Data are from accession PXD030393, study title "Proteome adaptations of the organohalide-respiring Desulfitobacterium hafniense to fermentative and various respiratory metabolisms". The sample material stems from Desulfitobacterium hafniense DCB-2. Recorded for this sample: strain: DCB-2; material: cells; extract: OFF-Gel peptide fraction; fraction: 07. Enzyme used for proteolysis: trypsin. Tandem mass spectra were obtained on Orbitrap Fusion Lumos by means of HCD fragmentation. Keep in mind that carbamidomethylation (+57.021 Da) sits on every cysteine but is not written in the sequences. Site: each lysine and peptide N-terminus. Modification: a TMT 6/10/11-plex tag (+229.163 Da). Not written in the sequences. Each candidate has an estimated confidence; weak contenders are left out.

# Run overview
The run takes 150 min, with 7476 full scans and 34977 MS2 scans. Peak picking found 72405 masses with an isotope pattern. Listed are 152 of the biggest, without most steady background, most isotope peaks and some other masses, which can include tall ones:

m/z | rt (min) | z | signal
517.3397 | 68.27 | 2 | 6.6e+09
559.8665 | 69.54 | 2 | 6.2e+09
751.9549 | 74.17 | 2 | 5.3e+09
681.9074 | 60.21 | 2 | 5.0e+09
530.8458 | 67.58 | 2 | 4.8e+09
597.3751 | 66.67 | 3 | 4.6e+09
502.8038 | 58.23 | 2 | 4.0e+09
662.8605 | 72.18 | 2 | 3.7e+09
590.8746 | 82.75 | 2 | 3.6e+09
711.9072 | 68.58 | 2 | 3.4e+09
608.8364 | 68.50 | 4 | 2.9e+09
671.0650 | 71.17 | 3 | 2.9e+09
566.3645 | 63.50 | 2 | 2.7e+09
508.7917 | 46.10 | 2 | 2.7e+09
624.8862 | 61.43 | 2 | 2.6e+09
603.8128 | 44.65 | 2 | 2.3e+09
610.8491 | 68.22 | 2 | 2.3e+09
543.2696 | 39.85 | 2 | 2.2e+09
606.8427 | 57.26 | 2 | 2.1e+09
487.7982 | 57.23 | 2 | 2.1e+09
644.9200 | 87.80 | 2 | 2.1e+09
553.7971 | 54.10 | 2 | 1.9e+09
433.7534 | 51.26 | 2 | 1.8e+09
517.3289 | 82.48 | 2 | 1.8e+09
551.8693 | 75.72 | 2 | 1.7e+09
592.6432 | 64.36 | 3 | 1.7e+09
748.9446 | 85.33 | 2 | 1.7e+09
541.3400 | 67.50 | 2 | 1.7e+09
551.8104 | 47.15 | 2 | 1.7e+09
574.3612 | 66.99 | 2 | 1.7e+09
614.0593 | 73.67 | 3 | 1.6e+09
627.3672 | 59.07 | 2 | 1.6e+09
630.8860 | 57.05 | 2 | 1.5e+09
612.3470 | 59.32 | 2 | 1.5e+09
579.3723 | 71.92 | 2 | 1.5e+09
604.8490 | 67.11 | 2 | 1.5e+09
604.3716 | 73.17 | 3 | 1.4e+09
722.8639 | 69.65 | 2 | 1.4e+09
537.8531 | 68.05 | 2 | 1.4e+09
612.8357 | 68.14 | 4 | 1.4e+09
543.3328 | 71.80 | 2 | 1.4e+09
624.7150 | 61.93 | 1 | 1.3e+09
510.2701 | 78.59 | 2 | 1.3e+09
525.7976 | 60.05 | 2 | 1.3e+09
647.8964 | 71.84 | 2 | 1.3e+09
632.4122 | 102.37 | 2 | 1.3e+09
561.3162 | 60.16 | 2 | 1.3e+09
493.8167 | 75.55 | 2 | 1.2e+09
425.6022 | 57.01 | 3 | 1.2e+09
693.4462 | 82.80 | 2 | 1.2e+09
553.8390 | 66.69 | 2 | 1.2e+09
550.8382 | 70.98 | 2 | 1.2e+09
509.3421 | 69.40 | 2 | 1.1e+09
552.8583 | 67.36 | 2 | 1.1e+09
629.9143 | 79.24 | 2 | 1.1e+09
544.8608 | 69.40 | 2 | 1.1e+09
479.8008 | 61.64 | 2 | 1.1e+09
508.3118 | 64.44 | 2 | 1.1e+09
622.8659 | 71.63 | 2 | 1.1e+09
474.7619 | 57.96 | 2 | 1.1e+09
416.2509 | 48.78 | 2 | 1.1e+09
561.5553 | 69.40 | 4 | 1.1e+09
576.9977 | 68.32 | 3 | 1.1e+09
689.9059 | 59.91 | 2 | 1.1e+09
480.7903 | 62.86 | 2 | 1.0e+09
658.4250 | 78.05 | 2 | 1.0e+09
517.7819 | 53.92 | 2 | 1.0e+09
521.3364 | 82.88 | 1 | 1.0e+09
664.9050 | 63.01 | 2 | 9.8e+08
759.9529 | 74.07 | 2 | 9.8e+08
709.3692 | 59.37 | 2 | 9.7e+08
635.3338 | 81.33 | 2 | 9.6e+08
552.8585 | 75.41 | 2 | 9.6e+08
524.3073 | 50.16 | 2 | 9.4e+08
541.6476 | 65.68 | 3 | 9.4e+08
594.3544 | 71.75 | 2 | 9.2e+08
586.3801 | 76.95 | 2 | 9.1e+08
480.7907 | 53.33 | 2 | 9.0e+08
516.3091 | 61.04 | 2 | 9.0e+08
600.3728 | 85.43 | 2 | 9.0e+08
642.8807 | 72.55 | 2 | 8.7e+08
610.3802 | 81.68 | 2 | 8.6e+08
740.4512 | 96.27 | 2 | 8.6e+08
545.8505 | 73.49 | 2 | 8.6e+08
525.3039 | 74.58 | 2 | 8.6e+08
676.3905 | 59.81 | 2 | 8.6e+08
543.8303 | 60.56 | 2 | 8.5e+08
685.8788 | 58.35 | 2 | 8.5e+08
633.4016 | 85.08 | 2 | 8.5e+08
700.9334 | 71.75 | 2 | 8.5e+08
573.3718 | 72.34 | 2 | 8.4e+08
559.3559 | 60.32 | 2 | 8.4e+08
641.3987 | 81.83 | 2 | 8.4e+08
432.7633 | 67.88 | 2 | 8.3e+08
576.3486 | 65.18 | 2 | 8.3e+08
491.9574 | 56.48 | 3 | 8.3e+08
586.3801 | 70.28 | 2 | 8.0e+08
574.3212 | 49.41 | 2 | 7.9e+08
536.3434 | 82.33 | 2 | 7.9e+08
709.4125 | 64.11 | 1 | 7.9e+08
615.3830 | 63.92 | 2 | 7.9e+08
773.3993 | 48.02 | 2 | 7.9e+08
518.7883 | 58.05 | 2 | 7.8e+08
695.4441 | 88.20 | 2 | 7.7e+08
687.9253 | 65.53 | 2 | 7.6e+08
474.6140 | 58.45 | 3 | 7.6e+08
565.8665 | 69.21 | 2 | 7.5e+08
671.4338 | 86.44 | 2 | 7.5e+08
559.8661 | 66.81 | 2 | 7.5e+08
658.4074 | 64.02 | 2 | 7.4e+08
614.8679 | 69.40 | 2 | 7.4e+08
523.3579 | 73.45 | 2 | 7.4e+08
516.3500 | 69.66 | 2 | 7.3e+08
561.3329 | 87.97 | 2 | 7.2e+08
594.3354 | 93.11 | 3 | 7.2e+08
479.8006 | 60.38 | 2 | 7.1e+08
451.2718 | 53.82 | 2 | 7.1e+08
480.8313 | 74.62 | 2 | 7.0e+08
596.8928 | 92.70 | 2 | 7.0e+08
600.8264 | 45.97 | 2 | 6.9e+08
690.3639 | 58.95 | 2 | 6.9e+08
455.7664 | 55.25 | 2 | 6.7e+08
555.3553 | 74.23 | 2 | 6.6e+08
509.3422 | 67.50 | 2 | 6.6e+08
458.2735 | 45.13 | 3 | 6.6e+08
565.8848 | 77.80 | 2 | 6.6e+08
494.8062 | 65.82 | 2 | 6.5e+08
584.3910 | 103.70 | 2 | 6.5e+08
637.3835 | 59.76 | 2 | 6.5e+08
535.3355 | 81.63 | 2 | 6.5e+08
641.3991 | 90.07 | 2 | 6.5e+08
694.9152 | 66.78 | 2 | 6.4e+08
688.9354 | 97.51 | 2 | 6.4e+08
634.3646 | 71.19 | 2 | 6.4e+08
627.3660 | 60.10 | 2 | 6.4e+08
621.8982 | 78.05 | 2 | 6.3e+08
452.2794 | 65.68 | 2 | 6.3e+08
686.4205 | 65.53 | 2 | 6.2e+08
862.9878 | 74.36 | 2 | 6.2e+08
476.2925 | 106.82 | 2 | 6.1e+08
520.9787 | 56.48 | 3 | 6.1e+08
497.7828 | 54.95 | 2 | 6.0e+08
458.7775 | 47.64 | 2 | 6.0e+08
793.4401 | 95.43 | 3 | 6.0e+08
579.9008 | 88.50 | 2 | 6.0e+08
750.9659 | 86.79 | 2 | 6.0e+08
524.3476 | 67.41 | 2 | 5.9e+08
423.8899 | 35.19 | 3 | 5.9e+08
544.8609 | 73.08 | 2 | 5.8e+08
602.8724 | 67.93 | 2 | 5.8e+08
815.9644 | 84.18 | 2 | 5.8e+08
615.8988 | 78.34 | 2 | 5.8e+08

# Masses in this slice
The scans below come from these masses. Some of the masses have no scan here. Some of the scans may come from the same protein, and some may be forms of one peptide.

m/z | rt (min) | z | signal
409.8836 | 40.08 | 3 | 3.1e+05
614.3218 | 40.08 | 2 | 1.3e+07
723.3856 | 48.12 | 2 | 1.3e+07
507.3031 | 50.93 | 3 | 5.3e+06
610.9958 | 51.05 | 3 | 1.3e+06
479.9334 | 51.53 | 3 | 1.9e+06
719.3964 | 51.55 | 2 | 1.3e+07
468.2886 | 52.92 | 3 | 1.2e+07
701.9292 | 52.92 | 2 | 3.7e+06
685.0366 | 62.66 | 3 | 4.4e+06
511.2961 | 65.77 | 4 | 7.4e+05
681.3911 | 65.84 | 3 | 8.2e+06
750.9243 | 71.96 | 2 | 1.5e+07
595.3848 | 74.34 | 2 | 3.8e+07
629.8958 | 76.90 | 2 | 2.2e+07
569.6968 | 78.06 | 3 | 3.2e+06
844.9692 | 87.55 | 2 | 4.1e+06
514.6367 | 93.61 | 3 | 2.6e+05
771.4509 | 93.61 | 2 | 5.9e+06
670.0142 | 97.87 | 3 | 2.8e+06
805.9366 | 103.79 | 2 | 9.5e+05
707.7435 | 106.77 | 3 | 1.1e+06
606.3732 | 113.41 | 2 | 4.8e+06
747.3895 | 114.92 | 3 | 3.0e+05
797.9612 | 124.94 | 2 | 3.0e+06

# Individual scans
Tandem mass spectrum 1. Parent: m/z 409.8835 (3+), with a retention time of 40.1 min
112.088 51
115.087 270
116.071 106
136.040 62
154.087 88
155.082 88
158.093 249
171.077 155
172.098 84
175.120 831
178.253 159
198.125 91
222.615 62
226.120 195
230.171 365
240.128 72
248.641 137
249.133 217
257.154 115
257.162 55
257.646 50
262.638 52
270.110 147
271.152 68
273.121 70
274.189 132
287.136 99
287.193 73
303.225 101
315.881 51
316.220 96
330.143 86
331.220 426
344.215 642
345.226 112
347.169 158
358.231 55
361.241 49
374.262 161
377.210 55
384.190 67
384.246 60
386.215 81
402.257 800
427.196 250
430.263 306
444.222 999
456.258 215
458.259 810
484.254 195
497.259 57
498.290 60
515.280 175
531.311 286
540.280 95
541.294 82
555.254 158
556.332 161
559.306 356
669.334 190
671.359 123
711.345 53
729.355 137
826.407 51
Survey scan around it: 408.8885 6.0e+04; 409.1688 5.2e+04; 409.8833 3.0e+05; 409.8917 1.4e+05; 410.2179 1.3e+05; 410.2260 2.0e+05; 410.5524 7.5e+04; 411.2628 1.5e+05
Candidate peptides:
1. NNTPQPGDR (prob. 0.99)
Source protein: Selenide, water dikinase (selD, B8FWU2)
Fragment assignments:
112.088 Imm-R-NH3
155.082 internal PG
158.093 y1-NH3
175.120 y1
198.125 internal PQ-CO
222.615 y4 2+
226.120 internal PQ
230.171 intact tag
270.110 internal PGD
273.121 y2-NH3
316.220 a1
330.143 y3-NH3
344.215 b1
347.169 y3
427.196 y4-NH3
430.263 a2
444.222 y4
458.259 b2
531.311 a3
541.294 b3-H2O
555.254 y5-NH3
559.306 b3
669.334 y6

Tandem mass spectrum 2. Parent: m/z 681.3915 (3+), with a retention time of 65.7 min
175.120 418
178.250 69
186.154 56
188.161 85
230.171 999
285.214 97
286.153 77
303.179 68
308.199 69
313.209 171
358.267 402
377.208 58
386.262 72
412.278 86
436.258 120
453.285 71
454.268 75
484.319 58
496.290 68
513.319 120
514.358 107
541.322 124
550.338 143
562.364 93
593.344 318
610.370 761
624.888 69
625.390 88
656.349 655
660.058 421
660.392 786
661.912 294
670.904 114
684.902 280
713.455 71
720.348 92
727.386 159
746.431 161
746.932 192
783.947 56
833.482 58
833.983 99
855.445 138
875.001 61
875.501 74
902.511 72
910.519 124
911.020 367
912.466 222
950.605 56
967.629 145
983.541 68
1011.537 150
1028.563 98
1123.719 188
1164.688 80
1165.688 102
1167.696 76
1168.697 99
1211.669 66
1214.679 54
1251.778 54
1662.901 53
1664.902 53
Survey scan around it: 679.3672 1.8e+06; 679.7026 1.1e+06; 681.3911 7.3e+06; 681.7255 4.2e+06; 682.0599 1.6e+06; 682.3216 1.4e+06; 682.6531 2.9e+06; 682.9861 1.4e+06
Candidate peptides:
1. M(+15.99)VEDAQGVKPPIQR (prob. 0.99)
Source protein: Copper-exporting P-type ATPase (Dhaf_3727, B8FRI3)
Fragment assignments:
175.120 y1
230.171 intact tag
286.153 y2-NH3
303.179 y2
308.199 internal PPI
377.208 b1
412.278 b2-CH4SO
436.258 internal PPIQ
484.319 y6 2+
496.290 y4-NH3
513.319 y4
514.358 internal GVK
541.322 b3-CH4SO
562.364 y8 2+
593.344 y5-NH3
610.370 y5
656.349 b4-CH4SO
660.058 prec-CH4SO 3+
660.392 prec-CH4SO 3+ 13C
661.912 y10 2+
720.348 b4
727.386 b5-CH4SO
783.947 y12 2+
833.482 y13 2+
833.983 y13 2+ 13C
855.445 b6-CH4SO
912.466 b7-CH4SO
950.605 y6-NH3
967.629 y6
1011.537 b8-CH4SO
1123.719 y8
1251.778 y9

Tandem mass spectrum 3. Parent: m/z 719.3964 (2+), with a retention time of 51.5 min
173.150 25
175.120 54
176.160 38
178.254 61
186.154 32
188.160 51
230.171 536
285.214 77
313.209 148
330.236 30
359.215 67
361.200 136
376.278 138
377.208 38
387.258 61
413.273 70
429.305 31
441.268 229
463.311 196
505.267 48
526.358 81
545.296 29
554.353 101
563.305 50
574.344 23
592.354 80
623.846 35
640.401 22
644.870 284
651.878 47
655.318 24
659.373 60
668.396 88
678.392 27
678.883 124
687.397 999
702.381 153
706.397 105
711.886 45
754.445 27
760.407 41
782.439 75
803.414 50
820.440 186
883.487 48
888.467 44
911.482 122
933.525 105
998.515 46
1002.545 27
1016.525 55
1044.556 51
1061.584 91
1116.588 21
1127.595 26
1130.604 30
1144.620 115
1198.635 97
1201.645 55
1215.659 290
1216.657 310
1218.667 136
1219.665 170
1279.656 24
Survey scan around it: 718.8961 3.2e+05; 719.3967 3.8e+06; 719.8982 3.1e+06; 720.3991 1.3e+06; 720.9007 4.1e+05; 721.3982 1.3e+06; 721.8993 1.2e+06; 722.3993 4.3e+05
Candidate peptides:
1. M(+15.99)QINNESK (prob. 0.99)
Source protein: 3-phosphoshikimate 1-carboxyvinyltransferase (aroA, B8G2R0)
Fragment assignments:
230.171 intact tag
376.278 y1
377.208 b1
441.268 b2-CH4SO
463.311 y2
505.267 b2
554.353 b3-CH4SO
574.344 y3-H2O
592.354 y3
668.396 b4-CH4SO
687.397 prec-CH4SO 2+
706.397 y4
782.439 b5-CH4SO
803.414 y5-NH3
820.440 y5
911.482 b6-CH4SO
933.525 y6
998.515 b7-CH4SO
1044.556 y7-NH3
1061.584 y7

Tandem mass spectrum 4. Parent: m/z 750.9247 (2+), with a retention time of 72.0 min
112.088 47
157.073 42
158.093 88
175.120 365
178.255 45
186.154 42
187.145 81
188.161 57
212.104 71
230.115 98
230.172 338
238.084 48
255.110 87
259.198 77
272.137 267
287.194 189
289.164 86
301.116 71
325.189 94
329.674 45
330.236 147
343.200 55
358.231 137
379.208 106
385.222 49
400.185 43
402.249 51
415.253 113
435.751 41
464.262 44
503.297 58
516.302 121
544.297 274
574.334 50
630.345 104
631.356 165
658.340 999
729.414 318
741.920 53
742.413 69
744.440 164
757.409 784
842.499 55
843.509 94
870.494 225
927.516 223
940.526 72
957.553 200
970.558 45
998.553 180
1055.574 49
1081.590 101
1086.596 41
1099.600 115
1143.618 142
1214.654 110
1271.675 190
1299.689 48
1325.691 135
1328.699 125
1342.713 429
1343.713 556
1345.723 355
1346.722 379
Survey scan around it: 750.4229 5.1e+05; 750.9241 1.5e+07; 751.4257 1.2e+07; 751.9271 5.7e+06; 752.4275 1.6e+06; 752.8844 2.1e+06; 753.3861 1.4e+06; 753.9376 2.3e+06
Candidate peptides:
1. GAGENVIGATINR (prob. 0.99)
Source protein: Copper-exporting P-type ATPase (Dhaf_3727, B8FRI3)
Fragment assignments:
112.088 Imm-R-NH3
158.093 y1-NH3
175.120 y1
212.104 internal GAT-H2O
230.115 internal GAT
230.172 intact tag
259.198 a1
272.137 y2-NH3
287.194 b1
289.164 y2
301.116 internal GEN
330.236 a2
343.200 internal IGAT
358.231 b2
385.222 y3-NH3
400.185 internal GENV
402.249 y3
415.253 b3
503.297 y4
516.302 a4
544.297 b4
574.334 y5
630.345 a5
631.356 y6
658.340 b5
729.414 a6
741.920 prec-H2O 2+
742.413 prec-NH3 2+
744.440 y7
757.409 b6
842.499 a7
843.509 y8
870.494 b7
927.516 b8
940.526 y9-NH3
957.553 y9
970.558 a9
998.553 b9
1081.590 b10-H2O
1086.596 y10
1099.600 b10
1143.618 y11
1214.654 y12

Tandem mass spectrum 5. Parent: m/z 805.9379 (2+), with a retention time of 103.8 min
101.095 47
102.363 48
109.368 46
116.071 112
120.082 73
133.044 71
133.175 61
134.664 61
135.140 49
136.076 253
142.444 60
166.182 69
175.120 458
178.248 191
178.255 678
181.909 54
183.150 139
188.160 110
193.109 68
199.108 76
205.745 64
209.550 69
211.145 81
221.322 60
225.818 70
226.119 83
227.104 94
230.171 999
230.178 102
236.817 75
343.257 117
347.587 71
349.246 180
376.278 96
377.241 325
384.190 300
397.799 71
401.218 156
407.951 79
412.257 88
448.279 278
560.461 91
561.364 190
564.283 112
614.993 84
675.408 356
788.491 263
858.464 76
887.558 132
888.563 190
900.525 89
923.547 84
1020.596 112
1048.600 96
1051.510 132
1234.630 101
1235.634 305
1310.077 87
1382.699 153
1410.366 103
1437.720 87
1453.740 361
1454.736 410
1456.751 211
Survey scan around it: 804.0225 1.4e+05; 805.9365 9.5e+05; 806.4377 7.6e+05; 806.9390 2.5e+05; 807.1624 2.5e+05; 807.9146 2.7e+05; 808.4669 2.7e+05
Candidate peptides:
1. FALNLVCYPER (prob. 0.99)
Source protein: Selenide, water dikinase (selD, B8FWU2)
Fragment assignments:
120.082 Imm-F
133.044 Imm-C(cam)
136.076 Imm-Y
175.120 y1
230.171 intact tag
349.246 a1
377.241 b1
384.190 y3-NH3
401.218 y3
412.257 internal ALNL
448.279 b2
561.364 b3
564.283 y4
675.408 b4
788.491 b5
887.558 b6
1234.630 y10

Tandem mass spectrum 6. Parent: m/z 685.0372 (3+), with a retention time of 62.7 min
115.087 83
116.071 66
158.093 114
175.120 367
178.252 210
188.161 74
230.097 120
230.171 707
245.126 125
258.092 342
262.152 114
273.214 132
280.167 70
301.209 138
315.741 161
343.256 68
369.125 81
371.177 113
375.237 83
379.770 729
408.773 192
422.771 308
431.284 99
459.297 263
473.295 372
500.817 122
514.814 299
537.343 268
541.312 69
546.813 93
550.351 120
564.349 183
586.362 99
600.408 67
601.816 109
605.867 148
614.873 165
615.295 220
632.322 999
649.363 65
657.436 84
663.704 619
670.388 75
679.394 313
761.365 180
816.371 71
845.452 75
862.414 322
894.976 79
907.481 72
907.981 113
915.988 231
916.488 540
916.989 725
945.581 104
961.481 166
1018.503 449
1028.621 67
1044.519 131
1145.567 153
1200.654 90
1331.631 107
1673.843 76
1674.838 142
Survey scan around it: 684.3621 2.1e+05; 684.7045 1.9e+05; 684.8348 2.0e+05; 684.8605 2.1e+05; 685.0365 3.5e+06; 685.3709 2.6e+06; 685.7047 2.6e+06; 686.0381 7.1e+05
Candidate peptides:
1. AKGETM(+15.99)VTEPCLSR (prob. 0.99)
Source protein: 3-phosphoshikimate 1-carboxyvinyltransferase (aroA, B8G2R0)
Fragment assignments:
158.093 y1-NH3
175.120 y1
230.171 intact tag
245.126 y2-NH3
262.152 y2
273.214 a1
301.209 b1
371.177 internal PCL
375.237 y3
422.771 b4 2+
473.295 b5 2+
546.813 b6 2+
615.295 y5-NH3
632.322 y5
663.704 prec-CH4SO 3+
761.365 y6
862.414 y7
945.581 b5
961.481 y8
1028.621 b6-CH4SO
1044.519 y9-CH4SO
1145.567 y10-CH4SO
1331.631 y12-CH4SO

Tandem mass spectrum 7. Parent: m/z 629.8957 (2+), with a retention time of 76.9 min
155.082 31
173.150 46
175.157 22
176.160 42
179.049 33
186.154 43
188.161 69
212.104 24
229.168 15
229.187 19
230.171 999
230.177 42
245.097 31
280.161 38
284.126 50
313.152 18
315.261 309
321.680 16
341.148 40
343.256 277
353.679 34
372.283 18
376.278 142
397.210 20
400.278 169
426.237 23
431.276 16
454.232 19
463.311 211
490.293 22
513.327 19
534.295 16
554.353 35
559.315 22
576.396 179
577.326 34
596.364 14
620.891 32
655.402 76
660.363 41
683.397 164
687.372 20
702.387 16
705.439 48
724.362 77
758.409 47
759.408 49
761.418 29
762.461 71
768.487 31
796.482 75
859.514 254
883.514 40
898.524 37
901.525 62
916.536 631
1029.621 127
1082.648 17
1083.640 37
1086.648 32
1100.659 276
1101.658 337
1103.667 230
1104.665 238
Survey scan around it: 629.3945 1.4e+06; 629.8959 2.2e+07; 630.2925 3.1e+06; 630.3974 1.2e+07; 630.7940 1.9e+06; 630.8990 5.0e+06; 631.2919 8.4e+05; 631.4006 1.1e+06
Candidate peptides:
1. IGPGELSK (prob. 0.99)
Source protein: Selenide, water dikinase (selD, B8FWU2)
Fragment assignments:
155.082 internal GP
212.104 internal GPG
230.171 intact tag
284.126 internal PGE
315.261 a1
341.148 internal GPGE
343.256 b1
372.283 a2
376.278 y1
397.210 internal PGEL
400.278 b2
463.311 y2
554.353 b4
576.396 y3
620.891 prec-H2O 2+
655.402 a5
683.397 b5
705.439 y4
762.461 y5
768.487 a6
796.482 b6
859.514 y6
883.514 b7
898.524 y7-H2O
916.536 y7

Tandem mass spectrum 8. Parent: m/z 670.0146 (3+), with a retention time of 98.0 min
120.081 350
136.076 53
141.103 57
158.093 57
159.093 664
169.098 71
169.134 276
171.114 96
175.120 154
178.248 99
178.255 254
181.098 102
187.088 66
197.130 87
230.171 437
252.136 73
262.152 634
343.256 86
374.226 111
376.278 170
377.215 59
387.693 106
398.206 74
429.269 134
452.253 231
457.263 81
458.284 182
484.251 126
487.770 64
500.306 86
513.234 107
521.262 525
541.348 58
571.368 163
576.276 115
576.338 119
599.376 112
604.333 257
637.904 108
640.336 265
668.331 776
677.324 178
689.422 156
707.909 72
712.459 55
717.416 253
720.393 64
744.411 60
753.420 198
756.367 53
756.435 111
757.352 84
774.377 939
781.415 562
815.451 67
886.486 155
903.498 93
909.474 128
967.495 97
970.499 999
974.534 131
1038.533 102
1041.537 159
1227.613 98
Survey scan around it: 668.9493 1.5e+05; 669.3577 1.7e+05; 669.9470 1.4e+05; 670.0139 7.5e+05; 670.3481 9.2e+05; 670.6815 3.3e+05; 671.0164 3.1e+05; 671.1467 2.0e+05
Candidate peptides:
1. GSM(+15.99)FIWAPVPTAQDSR (prob. 0.99)
Source protein: Aminotransferase class I and II (Dhaf_3098, B8G060)
Fragment assignments:
120.081 Imm-F
141.103 internal AP-CO
158.093 y1-NH3
159.093 Imm-W
169.098 internal AP
169.134 internal PV-CO
175.120 y1
197.130 internal PV
230.171 intact tag
262.152 y2
374.226 b2
387.693 y7 2+
398.206 internal PTAQ
457.263 b3-CH4SO
513.234 internal PTAQD
521.262 b3
576.276 y5
604.333 b4-CH4SO
640.336 a4
668.331 b4
677.324 y6
717.416 b5-CH4SO
753.420 a5
756.367 y7-H2O
757.352 y7-NH3
774.377 y7
781.415 b5
903.498 b6-CH4SO
967.495 b6
970.499 y9
974.534 b7-CH4SO
1038.533 b7
1041.537 y10
1227.613 y11

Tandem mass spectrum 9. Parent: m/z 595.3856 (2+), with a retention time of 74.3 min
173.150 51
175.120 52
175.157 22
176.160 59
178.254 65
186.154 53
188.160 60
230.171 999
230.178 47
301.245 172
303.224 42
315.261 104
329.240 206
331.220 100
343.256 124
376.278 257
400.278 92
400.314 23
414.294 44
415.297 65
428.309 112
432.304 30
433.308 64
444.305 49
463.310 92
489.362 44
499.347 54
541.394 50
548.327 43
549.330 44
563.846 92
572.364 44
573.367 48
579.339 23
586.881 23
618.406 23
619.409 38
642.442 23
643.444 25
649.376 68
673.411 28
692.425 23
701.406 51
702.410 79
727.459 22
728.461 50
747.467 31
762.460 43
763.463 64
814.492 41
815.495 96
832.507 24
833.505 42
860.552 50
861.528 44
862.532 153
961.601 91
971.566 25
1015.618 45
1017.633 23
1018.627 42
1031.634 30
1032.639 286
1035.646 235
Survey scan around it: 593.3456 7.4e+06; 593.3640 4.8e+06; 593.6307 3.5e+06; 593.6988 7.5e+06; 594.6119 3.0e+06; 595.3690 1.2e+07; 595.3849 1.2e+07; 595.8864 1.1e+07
Candidate peptides:
1. VAVIDSK (prob. 0.50)
2. VAVLDSK (prob. 0.50)
Mass alone cannot separate the I and L versions.
Source protein: DUF1538 domain-containing protein (Dhaf_1143, B8G0Y7)
Fragment assignments, assuming the first:
230.171 intact tag
301.245 a1
329.240 b1
376.278 y1
400.278 b2
463.310 y2
499.347 b3
673.411 y4-H2O
727.459 b5
814.492 b6
861.528 y6

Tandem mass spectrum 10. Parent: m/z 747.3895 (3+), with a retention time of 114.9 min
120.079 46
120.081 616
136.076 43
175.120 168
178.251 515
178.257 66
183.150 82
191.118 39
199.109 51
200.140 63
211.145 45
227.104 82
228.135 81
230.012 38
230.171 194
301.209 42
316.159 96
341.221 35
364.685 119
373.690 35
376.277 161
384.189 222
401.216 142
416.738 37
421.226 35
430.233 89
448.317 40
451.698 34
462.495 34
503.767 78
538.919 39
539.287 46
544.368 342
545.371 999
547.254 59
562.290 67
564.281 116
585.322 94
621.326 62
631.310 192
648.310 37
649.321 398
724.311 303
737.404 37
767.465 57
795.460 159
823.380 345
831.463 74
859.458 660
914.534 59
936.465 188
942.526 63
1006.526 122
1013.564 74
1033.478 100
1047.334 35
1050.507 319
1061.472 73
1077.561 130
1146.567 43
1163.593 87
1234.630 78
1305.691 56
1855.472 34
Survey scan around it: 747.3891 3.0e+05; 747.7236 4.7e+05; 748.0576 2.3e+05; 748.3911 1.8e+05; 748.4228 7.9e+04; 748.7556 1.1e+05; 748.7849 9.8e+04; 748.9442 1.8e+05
Relative to scan 5, the neutral mass is about 629.29 Da heavier. The peaks in common include that scan's y1, y3, y4 and y10. Shifted by that mass: scan 5's b1 to 1006.526 (b8 here), b2 to 1077.561 (b9 here).
Candidate peptides:
1. AM(+15.99)GGSPLFALNLVCYPER (prob. 0.99)
Source protein: Selenide, water dikinase (selD, B8FWU2)
Fragment assignments:
120.081 Imm-F
136.076 Imm-Y
175.120 y1
183.150 internal PL-CO
199.109 internal PE-CO
200.140 internal LN-CO
211.145 internal PL
227.104 internal PE
228.135 internal LN
230.171 intact tag
301.209 b1
341.221 internal LNL
384.189 y3-NH3
401.216 y3
430.233 b2-H2O
547.254 y4-NH3
562.290 b4
564.281 y4
585.322 b5-CH4SO
621.326 a5
631.310 b5-H2O
649.321 b5
724.311 y5
795.460 b7-CH4SO
823.380 y6
831.463 a7
859.458 b7
936.465 y7
942.526 b8-CH4SO
1006.526 b8
1013.564 b9-CH4SO
1033.478 y8-NH3
1050.507 y8
1077.561 b9
1146.567 y9-NH3
1163.593 y9
1234.630 y10

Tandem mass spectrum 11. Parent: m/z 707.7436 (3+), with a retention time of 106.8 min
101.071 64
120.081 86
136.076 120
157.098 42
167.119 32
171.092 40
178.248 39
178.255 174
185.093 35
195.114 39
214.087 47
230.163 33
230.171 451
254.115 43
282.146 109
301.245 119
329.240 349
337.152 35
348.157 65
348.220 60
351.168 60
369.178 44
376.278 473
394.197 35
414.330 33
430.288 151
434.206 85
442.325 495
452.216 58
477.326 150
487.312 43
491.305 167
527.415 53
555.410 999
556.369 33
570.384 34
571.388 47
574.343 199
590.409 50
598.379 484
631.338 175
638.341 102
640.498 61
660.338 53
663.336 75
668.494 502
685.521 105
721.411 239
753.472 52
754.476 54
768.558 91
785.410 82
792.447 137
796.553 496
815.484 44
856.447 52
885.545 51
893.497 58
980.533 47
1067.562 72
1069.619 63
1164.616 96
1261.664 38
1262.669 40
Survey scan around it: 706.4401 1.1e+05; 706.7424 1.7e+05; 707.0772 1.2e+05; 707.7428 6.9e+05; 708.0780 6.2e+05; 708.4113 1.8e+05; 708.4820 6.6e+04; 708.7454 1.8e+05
Candidate peptides:
1. VLLIQPPSSTAFM(+15.99)DK (prob. 0.99)
Source protein: Cobalamin B12-binding domain protein (Dhaf_0906, B8FY82)
Fragment assignments:
101.071 Imm-Q
120.081 Imm-F
157.098 internal PS-CO
167.119 internal PP-CO
185.093 internal PS
195.114 internal PP
230.171 intact tag
282.146 internal PPS
301.245 a1
329.240 b1
369.178 internal PPSS
376.278 y1
414.330 a2
442.325 b2
491.305 y2
527.415 a3
555.410 b3
574.343 y3-CH4SO
631.338 y10-CH4SO 2+
638.341 y3
640.498 a4
663.336 y10 2+
668.494 b4
721.411 y4-CH4SO
768.558 a5
785.410 y4
792.447 y5-CH4SO
796.553 b5
856.447 y5
893.497 y6-CH4SO
980.533 y7-CH4SO
1067.562 y8-CH4SO
1164.616 y9-CH4SO
1261.664 y10-CH4SO
1262.669 y10-CH4SO 13C

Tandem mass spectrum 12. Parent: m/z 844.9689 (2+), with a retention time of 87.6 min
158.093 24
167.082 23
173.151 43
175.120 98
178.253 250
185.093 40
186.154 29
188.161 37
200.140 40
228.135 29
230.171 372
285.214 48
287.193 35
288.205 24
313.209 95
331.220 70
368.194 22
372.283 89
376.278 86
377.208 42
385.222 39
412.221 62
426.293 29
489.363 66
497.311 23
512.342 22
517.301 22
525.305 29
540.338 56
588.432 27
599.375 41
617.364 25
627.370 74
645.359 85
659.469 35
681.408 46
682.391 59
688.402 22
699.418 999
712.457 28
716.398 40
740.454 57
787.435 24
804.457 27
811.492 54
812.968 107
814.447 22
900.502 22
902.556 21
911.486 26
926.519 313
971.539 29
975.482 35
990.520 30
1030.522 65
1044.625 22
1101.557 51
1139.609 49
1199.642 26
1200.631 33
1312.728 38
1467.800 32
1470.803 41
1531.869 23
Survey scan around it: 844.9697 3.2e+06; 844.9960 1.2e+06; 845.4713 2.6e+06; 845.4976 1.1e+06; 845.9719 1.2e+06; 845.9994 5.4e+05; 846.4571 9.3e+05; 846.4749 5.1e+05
Candidate peptides:
1. M(+15.99)INSLADPSINLR (prob. 0.99)
Source protein: GCN5-related N-acetyltransferase (Dhaf_0240, B8G0N9)
Fragment assignments:
158.093 y1-NH3
175.120 y1
230.171 intact tag
288.205 y2
377.208 b1
385.222 y3-NH3
412.221 internal PSIN
426.293 b2-CH4SO
525.305 internal PSINL
540.338 b3-CH4SO
627.370 b4-CH4SO
681.408 y6-H2O
682.391 y6-NH3
699.418 y6
740.454 b5-CH4SO
804.457 b5
811.492 b6-CH4SO
812.968 prec-CH4SO 2+
814.447 y7
926.519 b7-CH4SO
990.520 b7
1199.642 y11
1312.728 y12

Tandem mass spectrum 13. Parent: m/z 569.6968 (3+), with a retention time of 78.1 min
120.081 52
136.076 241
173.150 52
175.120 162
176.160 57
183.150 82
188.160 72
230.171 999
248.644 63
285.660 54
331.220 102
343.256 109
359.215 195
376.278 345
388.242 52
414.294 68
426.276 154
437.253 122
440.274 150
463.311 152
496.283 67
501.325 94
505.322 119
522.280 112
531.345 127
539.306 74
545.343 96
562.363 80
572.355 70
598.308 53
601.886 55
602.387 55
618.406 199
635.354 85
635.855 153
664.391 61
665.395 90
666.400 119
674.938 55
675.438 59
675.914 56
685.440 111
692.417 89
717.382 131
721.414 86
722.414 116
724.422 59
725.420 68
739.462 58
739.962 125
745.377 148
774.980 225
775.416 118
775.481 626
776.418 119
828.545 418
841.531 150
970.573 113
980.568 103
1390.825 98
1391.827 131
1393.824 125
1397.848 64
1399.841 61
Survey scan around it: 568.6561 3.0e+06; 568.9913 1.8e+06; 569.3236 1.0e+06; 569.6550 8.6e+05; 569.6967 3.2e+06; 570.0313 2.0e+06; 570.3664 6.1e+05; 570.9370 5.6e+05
Candidate peptides:
1. EYKPILEK (prob. 0.99)
Source protein: DNA polymerase beta domain protein region (Dhaf_1803, B8FQF8)
Fragment assignments:
136.076 Imm-Y
230.171 intact tag
331.220 a1
359.215 b1
376.278 y1
440.274 b3 2+
505.322 y2
522.280 b2
545.343 b5 2+
601.886 b6 2+
602.387 b6 2+ 13C
618.406 y3
674.938 y7 2+
675.438 y7 2+ 13C
828.545 y5

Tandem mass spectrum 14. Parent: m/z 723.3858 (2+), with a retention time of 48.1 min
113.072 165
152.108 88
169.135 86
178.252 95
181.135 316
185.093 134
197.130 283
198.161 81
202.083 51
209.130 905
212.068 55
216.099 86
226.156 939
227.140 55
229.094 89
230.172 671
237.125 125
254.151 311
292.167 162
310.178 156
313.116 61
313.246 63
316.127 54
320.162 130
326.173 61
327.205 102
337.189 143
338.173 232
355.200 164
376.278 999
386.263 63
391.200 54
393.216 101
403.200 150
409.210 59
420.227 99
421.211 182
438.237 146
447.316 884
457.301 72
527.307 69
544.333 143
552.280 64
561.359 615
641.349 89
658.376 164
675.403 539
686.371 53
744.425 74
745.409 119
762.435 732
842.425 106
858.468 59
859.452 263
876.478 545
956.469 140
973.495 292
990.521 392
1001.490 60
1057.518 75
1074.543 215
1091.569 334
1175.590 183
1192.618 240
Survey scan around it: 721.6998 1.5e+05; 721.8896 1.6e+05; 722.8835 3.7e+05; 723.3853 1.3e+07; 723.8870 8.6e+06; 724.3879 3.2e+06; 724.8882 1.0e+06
Candidate peptides: none found

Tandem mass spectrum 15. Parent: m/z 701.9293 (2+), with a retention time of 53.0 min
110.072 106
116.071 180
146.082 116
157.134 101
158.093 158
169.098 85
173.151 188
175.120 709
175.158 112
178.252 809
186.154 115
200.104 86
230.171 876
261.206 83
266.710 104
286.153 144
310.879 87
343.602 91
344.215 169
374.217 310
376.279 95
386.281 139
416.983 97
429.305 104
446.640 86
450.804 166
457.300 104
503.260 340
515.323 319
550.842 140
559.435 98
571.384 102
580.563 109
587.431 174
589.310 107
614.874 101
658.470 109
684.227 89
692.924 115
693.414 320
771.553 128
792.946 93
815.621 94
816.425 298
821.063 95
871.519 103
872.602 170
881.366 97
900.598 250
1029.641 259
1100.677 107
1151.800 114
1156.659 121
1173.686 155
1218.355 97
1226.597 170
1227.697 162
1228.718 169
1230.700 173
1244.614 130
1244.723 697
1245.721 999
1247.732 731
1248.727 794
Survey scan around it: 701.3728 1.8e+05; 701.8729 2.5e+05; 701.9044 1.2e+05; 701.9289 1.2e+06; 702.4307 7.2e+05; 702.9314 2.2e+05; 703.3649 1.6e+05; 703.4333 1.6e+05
Candidate peptides:
1. KALEEAQR (prob. 0.99)
Source protein: Precorrin-4 C11-methyltransferase (Dhaf_1298, B8G236)
Fragment assignments:
158.093 y1-NH3
175.120 y1
230.171 intact tag
286.153 y2-NH3
374.217 y3
450.804 b4 2+
503.260 y4
515.323 b5 2+
550.842 b6 2+
559.435 a1
587.431 b1
614.874 b7 2+
658.470 b2
692.924 prec-H2O 2+
693.414 prec-NH3 2+
771.553 b3
816.425 y7
872.602 a4
900.598 b4
1029.641 b5
1100.677 b6

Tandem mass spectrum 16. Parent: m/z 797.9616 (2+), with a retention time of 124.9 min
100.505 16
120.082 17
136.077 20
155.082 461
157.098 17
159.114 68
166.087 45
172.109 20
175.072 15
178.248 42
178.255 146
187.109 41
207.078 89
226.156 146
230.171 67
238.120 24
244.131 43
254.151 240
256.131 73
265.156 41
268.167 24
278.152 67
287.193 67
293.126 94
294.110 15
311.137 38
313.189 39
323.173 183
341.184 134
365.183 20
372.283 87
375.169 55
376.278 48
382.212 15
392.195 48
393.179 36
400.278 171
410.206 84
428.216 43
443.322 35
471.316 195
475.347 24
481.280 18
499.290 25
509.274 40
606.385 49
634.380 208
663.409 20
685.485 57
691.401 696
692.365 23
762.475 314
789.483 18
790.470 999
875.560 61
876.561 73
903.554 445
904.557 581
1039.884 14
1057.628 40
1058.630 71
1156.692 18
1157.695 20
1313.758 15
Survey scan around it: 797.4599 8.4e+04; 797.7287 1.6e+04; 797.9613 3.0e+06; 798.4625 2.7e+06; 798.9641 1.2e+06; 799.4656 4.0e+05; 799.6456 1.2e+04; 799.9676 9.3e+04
Candidate peptides:
1. GIAYGVIPGVSSVF (prob. 0.99)
Source protein: Precorrin-4 C11-methyltransferase (Dhaf_1298, B8G236)
Fragment assignments:
120.082 Imm-F
136.077 Imm-Y
155.082 internal PG
157.098 internal GV
159.114 internal VS-CO
166.087 y1
175.072 internal SS
187.109 internal VS
230.171 intact tag
244.131 internal GVS
254.151 internal PGV
265.156 y2
268.167 internal IPG
287.193 b1
341.184 internal PGVS
372.283 a2
400.278 b2
428.216 internal PGVSS
443.322 a3
471.316 b3
606.385 a4
634.380 b4
663.409 a5
691.401 b5
692.365 y7
762.475 a6
790.470 b6
875.560 a7
903.554 b7
1057.628 b9
1156.692 b10
1157.695 b10 13C

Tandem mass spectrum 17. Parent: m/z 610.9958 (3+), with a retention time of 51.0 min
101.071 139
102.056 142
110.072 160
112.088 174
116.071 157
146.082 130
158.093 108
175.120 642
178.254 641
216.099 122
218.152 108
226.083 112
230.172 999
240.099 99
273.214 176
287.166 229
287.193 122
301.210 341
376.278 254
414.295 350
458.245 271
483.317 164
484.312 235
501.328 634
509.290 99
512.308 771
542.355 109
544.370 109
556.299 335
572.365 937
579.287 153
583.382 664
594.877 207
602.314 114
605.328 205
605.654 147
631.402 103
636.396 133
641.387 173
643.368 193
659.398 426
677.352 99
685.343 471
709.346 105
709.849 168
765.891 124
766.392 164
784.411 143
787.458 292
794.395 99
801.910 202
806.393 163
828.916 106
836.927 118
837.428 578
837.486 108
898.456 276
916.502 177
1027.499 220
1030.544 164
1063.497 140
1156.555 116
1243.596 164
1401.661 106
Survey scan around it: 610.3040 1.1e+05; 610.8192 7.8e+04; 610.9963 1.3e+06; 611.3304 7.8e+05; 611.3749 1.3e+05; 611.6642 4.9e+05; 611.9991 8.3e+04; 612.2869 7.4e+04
Candidate peptides:
1. ALSASQENVEQNRR (prob. 0.99)
Source protein: Aminotransferase class I and II (Dhaf_3098, B8G060)
Fragment assignments:
101.071 Imm-Q
102.056 Imm-E
112.088 Imm-R-NH3
158.093 y1-NH3
175.120 y1
216.099 internal SQ
230.172 intact tag
273.214 a1
287.166 y4 2+
301.210 b1
414.295 b2
458.245 y7 2+
483.317 b3-H2O
501.328 b3
544.370 a4
556.299 y4-NH3
572.365 b4
631.402 a5
641.387 b5-H2O
659.398 b5
685.343 y5-NH3
709.346 y12 2+
709.849 y12 2+ 13C
765.891 y13 2+
766.392 y13 2+ 13C
784.411 y6-NH3
787.458 b6
898.456 y7-NH3
916.502 b7
1027.499 y8-NH3
1030.544 b8

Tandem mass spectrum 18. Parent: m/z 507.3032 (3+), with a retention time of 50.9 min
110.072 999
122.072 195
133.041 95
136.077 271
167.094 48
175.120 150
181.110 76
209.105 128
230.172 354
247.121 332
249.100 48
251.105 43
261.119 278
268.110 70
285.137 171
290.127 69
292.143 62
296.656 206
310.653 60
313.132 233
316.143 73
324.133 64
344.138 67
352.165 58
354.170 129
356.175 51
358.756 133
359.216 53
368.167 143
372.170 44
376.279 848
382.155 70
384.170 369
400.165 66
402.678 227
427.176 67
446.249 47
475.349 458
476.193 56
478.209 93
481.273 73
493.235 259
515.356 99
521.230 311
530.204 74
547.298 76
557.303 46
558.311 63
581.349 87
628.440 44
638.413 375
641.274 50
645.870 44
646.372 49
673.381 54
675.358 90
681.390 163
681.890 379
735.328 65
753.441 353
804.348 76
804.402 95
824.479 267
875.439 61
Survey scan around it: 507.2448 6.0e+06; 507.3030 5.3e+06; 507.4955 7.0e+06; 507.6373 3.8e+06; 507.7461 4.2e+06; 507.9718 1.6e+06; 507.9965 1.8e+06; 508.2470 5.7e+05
Candidate peptides:
1. ESTQEAIKR (prob. 0.90)
Source protein: Copper-exporting P-type ATPase (Dhaf_3727, B8FRI3)
Fragment assignments:
175.120 y1
230.172 intact tag
358.756 y4 2+
359.216 b1
446.249 b2
515.356 y2-NH3
547.298 b3
581.349 y8 2+
628.440 y3-NH3
675.358 b4
804.402 b5
875.439 b6

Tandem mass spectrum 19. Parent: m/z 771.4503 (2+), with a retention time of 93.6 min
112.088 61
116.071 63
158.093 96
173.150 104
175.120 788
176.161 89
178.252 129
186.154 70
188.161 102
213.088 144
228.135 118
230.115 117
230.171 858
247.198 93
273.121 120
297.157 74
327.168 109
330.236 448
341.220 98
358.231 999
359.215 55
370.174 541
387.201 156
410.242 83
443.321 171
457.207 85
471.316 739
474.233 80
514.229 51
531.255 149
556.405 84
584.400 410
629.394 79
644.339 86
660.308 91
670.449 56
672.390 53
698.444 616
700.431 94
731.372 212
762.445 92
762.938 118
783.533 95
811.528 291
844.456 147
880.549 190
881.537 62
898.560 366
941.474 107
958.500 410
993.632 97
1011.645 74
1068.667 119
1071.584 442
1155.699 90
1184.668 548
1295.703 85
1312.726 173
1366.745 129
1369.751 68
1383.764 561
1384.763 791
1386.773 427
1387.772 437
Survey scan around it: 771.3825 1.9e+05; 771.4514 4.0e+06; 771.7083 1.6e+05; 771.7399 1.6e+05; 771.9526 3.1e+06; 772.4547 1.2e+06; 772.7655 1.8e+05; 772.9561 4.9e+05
Candidate peptides:
1. QLINLSIGSPDR (prob. 0.99)
Source protein: Aminotransferase class I and II (Dhaf_3098, B8G060)
Fragment assignments:
112.088 Imm-R-NH3
158.093 y1-NH3
175.120 y1
213.088 internal PD
228.135 internal IN
230.171 intact tag
273.121 y2-NH3
330.236 a1
341.220 internal LIN
358.231 b1
370.174 y3-NH3
387.201 y3
443.321 a2
457.207 y4-NH3
471.316 b2
474.233 y4
514.229 y5-NH3
531.255 y5
556.405 a3
584.400 b3
644.339 y6
670.449 a4
698.444 b4
731.372 y7
762.445 prec-H2O 2+
762.938 prec-NH3 2+
783.533 a5
811.528 b5
844.456 y8
880.549 b6-H2O
881.537 b6-NH3
898.560 b6
941.474 y9-NH3
958.500 y9
993.632 b7-H2O
1011.645 b7
1068.667 b8
1071.584 y10
1155.699 b9
1184.668 y11

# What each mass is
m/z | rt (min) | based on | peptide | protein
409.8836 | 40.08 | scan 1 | NNTPQPGDR | selD
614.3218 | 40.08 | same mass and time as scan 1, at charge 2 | NNTPQPGDR | selD
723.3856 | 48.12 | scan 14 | not assigned | -
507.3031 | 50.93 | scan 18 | ESTQEAIKR | Copper-exporting P-type ATPase (B8FRI3)
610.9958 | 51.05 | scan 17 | ALSASQENVEQNRR | Aminotransferase class I and II (B8G060)
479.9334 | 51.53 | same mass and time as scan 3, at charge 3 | M(+15.99)QINNESK | aroA
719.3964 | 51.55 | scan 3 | M(+15.99)QINNESK | aroA
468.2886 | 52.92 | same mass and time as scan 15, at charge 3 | KALEEAQR | Precorrin-4 C11-methyltransferase (B8G236)
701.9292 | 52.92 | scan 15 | KALEEAQR | Precorrin-4 C11-methyltransferase (B8G236)
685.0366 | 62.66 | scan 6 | AKGETM(+15.99)VTEPCLSR | aroA
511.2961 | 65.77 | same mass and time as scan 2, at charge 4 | M(+15.99)VEDAQGVKPPIQR | Copper-exporting P-type ATPase (B8FRI3)
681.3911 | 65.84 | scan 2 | M(+15.99)VEDAQGVKPPIQR | Copper-exporting P-type ATPase (B8FRI3)
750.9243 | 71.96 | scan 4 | GAGENVIGATINR | Copper-exporting P-type ATPase (B8FRI3)
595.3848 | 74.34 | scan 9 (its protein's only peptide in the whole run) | VAVIDSK (I or L uncertain) | DUF1538 domain-containing protein (B8G0Y7) (rests on one peptide)
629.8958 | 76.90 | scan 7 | IGPGELSK | selD
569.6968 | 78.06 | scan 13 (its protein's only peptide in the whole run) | EYKPILEK | DNA polymerase beta domain protein region (B8FQF8) (rests on one peptide)
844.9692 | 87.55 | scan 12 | M(+15.99)INSLADPSINLR | GCN5-related N-acetyltransferase (B8G0N9)
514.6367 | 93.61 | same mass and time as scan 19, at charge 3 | QLINLSIGSPDR | Aminotransferase class I and II (B8G060)
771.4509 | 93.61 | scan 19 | QLINLSIGSPDR | Aminotransferase class I and II (B8G060)
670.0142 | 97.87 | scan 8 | GSM(+15.99)FIWAPVPTAQDSR | Aminotransferase class I and II (B8G060)
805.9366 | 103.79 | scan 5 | FALNLVCYPER | selD
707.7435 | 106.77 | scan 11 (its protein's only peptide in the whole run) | VLLIQPPSSTAFM(+15.99)DK | Cobalamin B12-binding domain protein (B8FY82) (rests on one peptide)
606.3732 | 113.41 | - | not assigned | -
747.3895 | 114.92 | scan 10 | AM(+15.99)GGSPLFALNLVCYPER | selD
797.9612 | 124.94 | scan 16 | GIAYGVIPGVSSVF | Precorrin-4 C11-methyltransferase (B8G236)

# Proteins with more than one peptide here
- Scans 1, 5, 7 and 10: 4 peptides of Selenide, water dikinase (selD, B8FWU2). These scans cover residues 17-24, 89-106 and 159-167 of its 340 residues.
- Scans 2, 4 and 18: 3 peptides of Copper-exporting P-type ATPase (Dhaf_3727, B8FRI3). These scans cover residues 522-534, 557-570 and 793-801 of its 976 residues.
- Scans 3 and 6: 2 peptides of 3-phosphoshikimate 1-carboxyvinyltransferase (aroA, B8G2R0). These scans cover residues 1-8 and 187-200 of its 435 residues.
- Scans 8, 17 and 19: 3 peptides of Aminotransferase class I and II (Dhaf_3098, B8G060). These scans cover residues 30-41, 281-294 and 319-334 of its 388 residues.
- Scans 15 and 16: 2 peptides of Precorrin-4 C11-methyltransferase (Dhaf_1298, B8G236). These scans cover residues 31-38 and 110-123 of its 261 residues.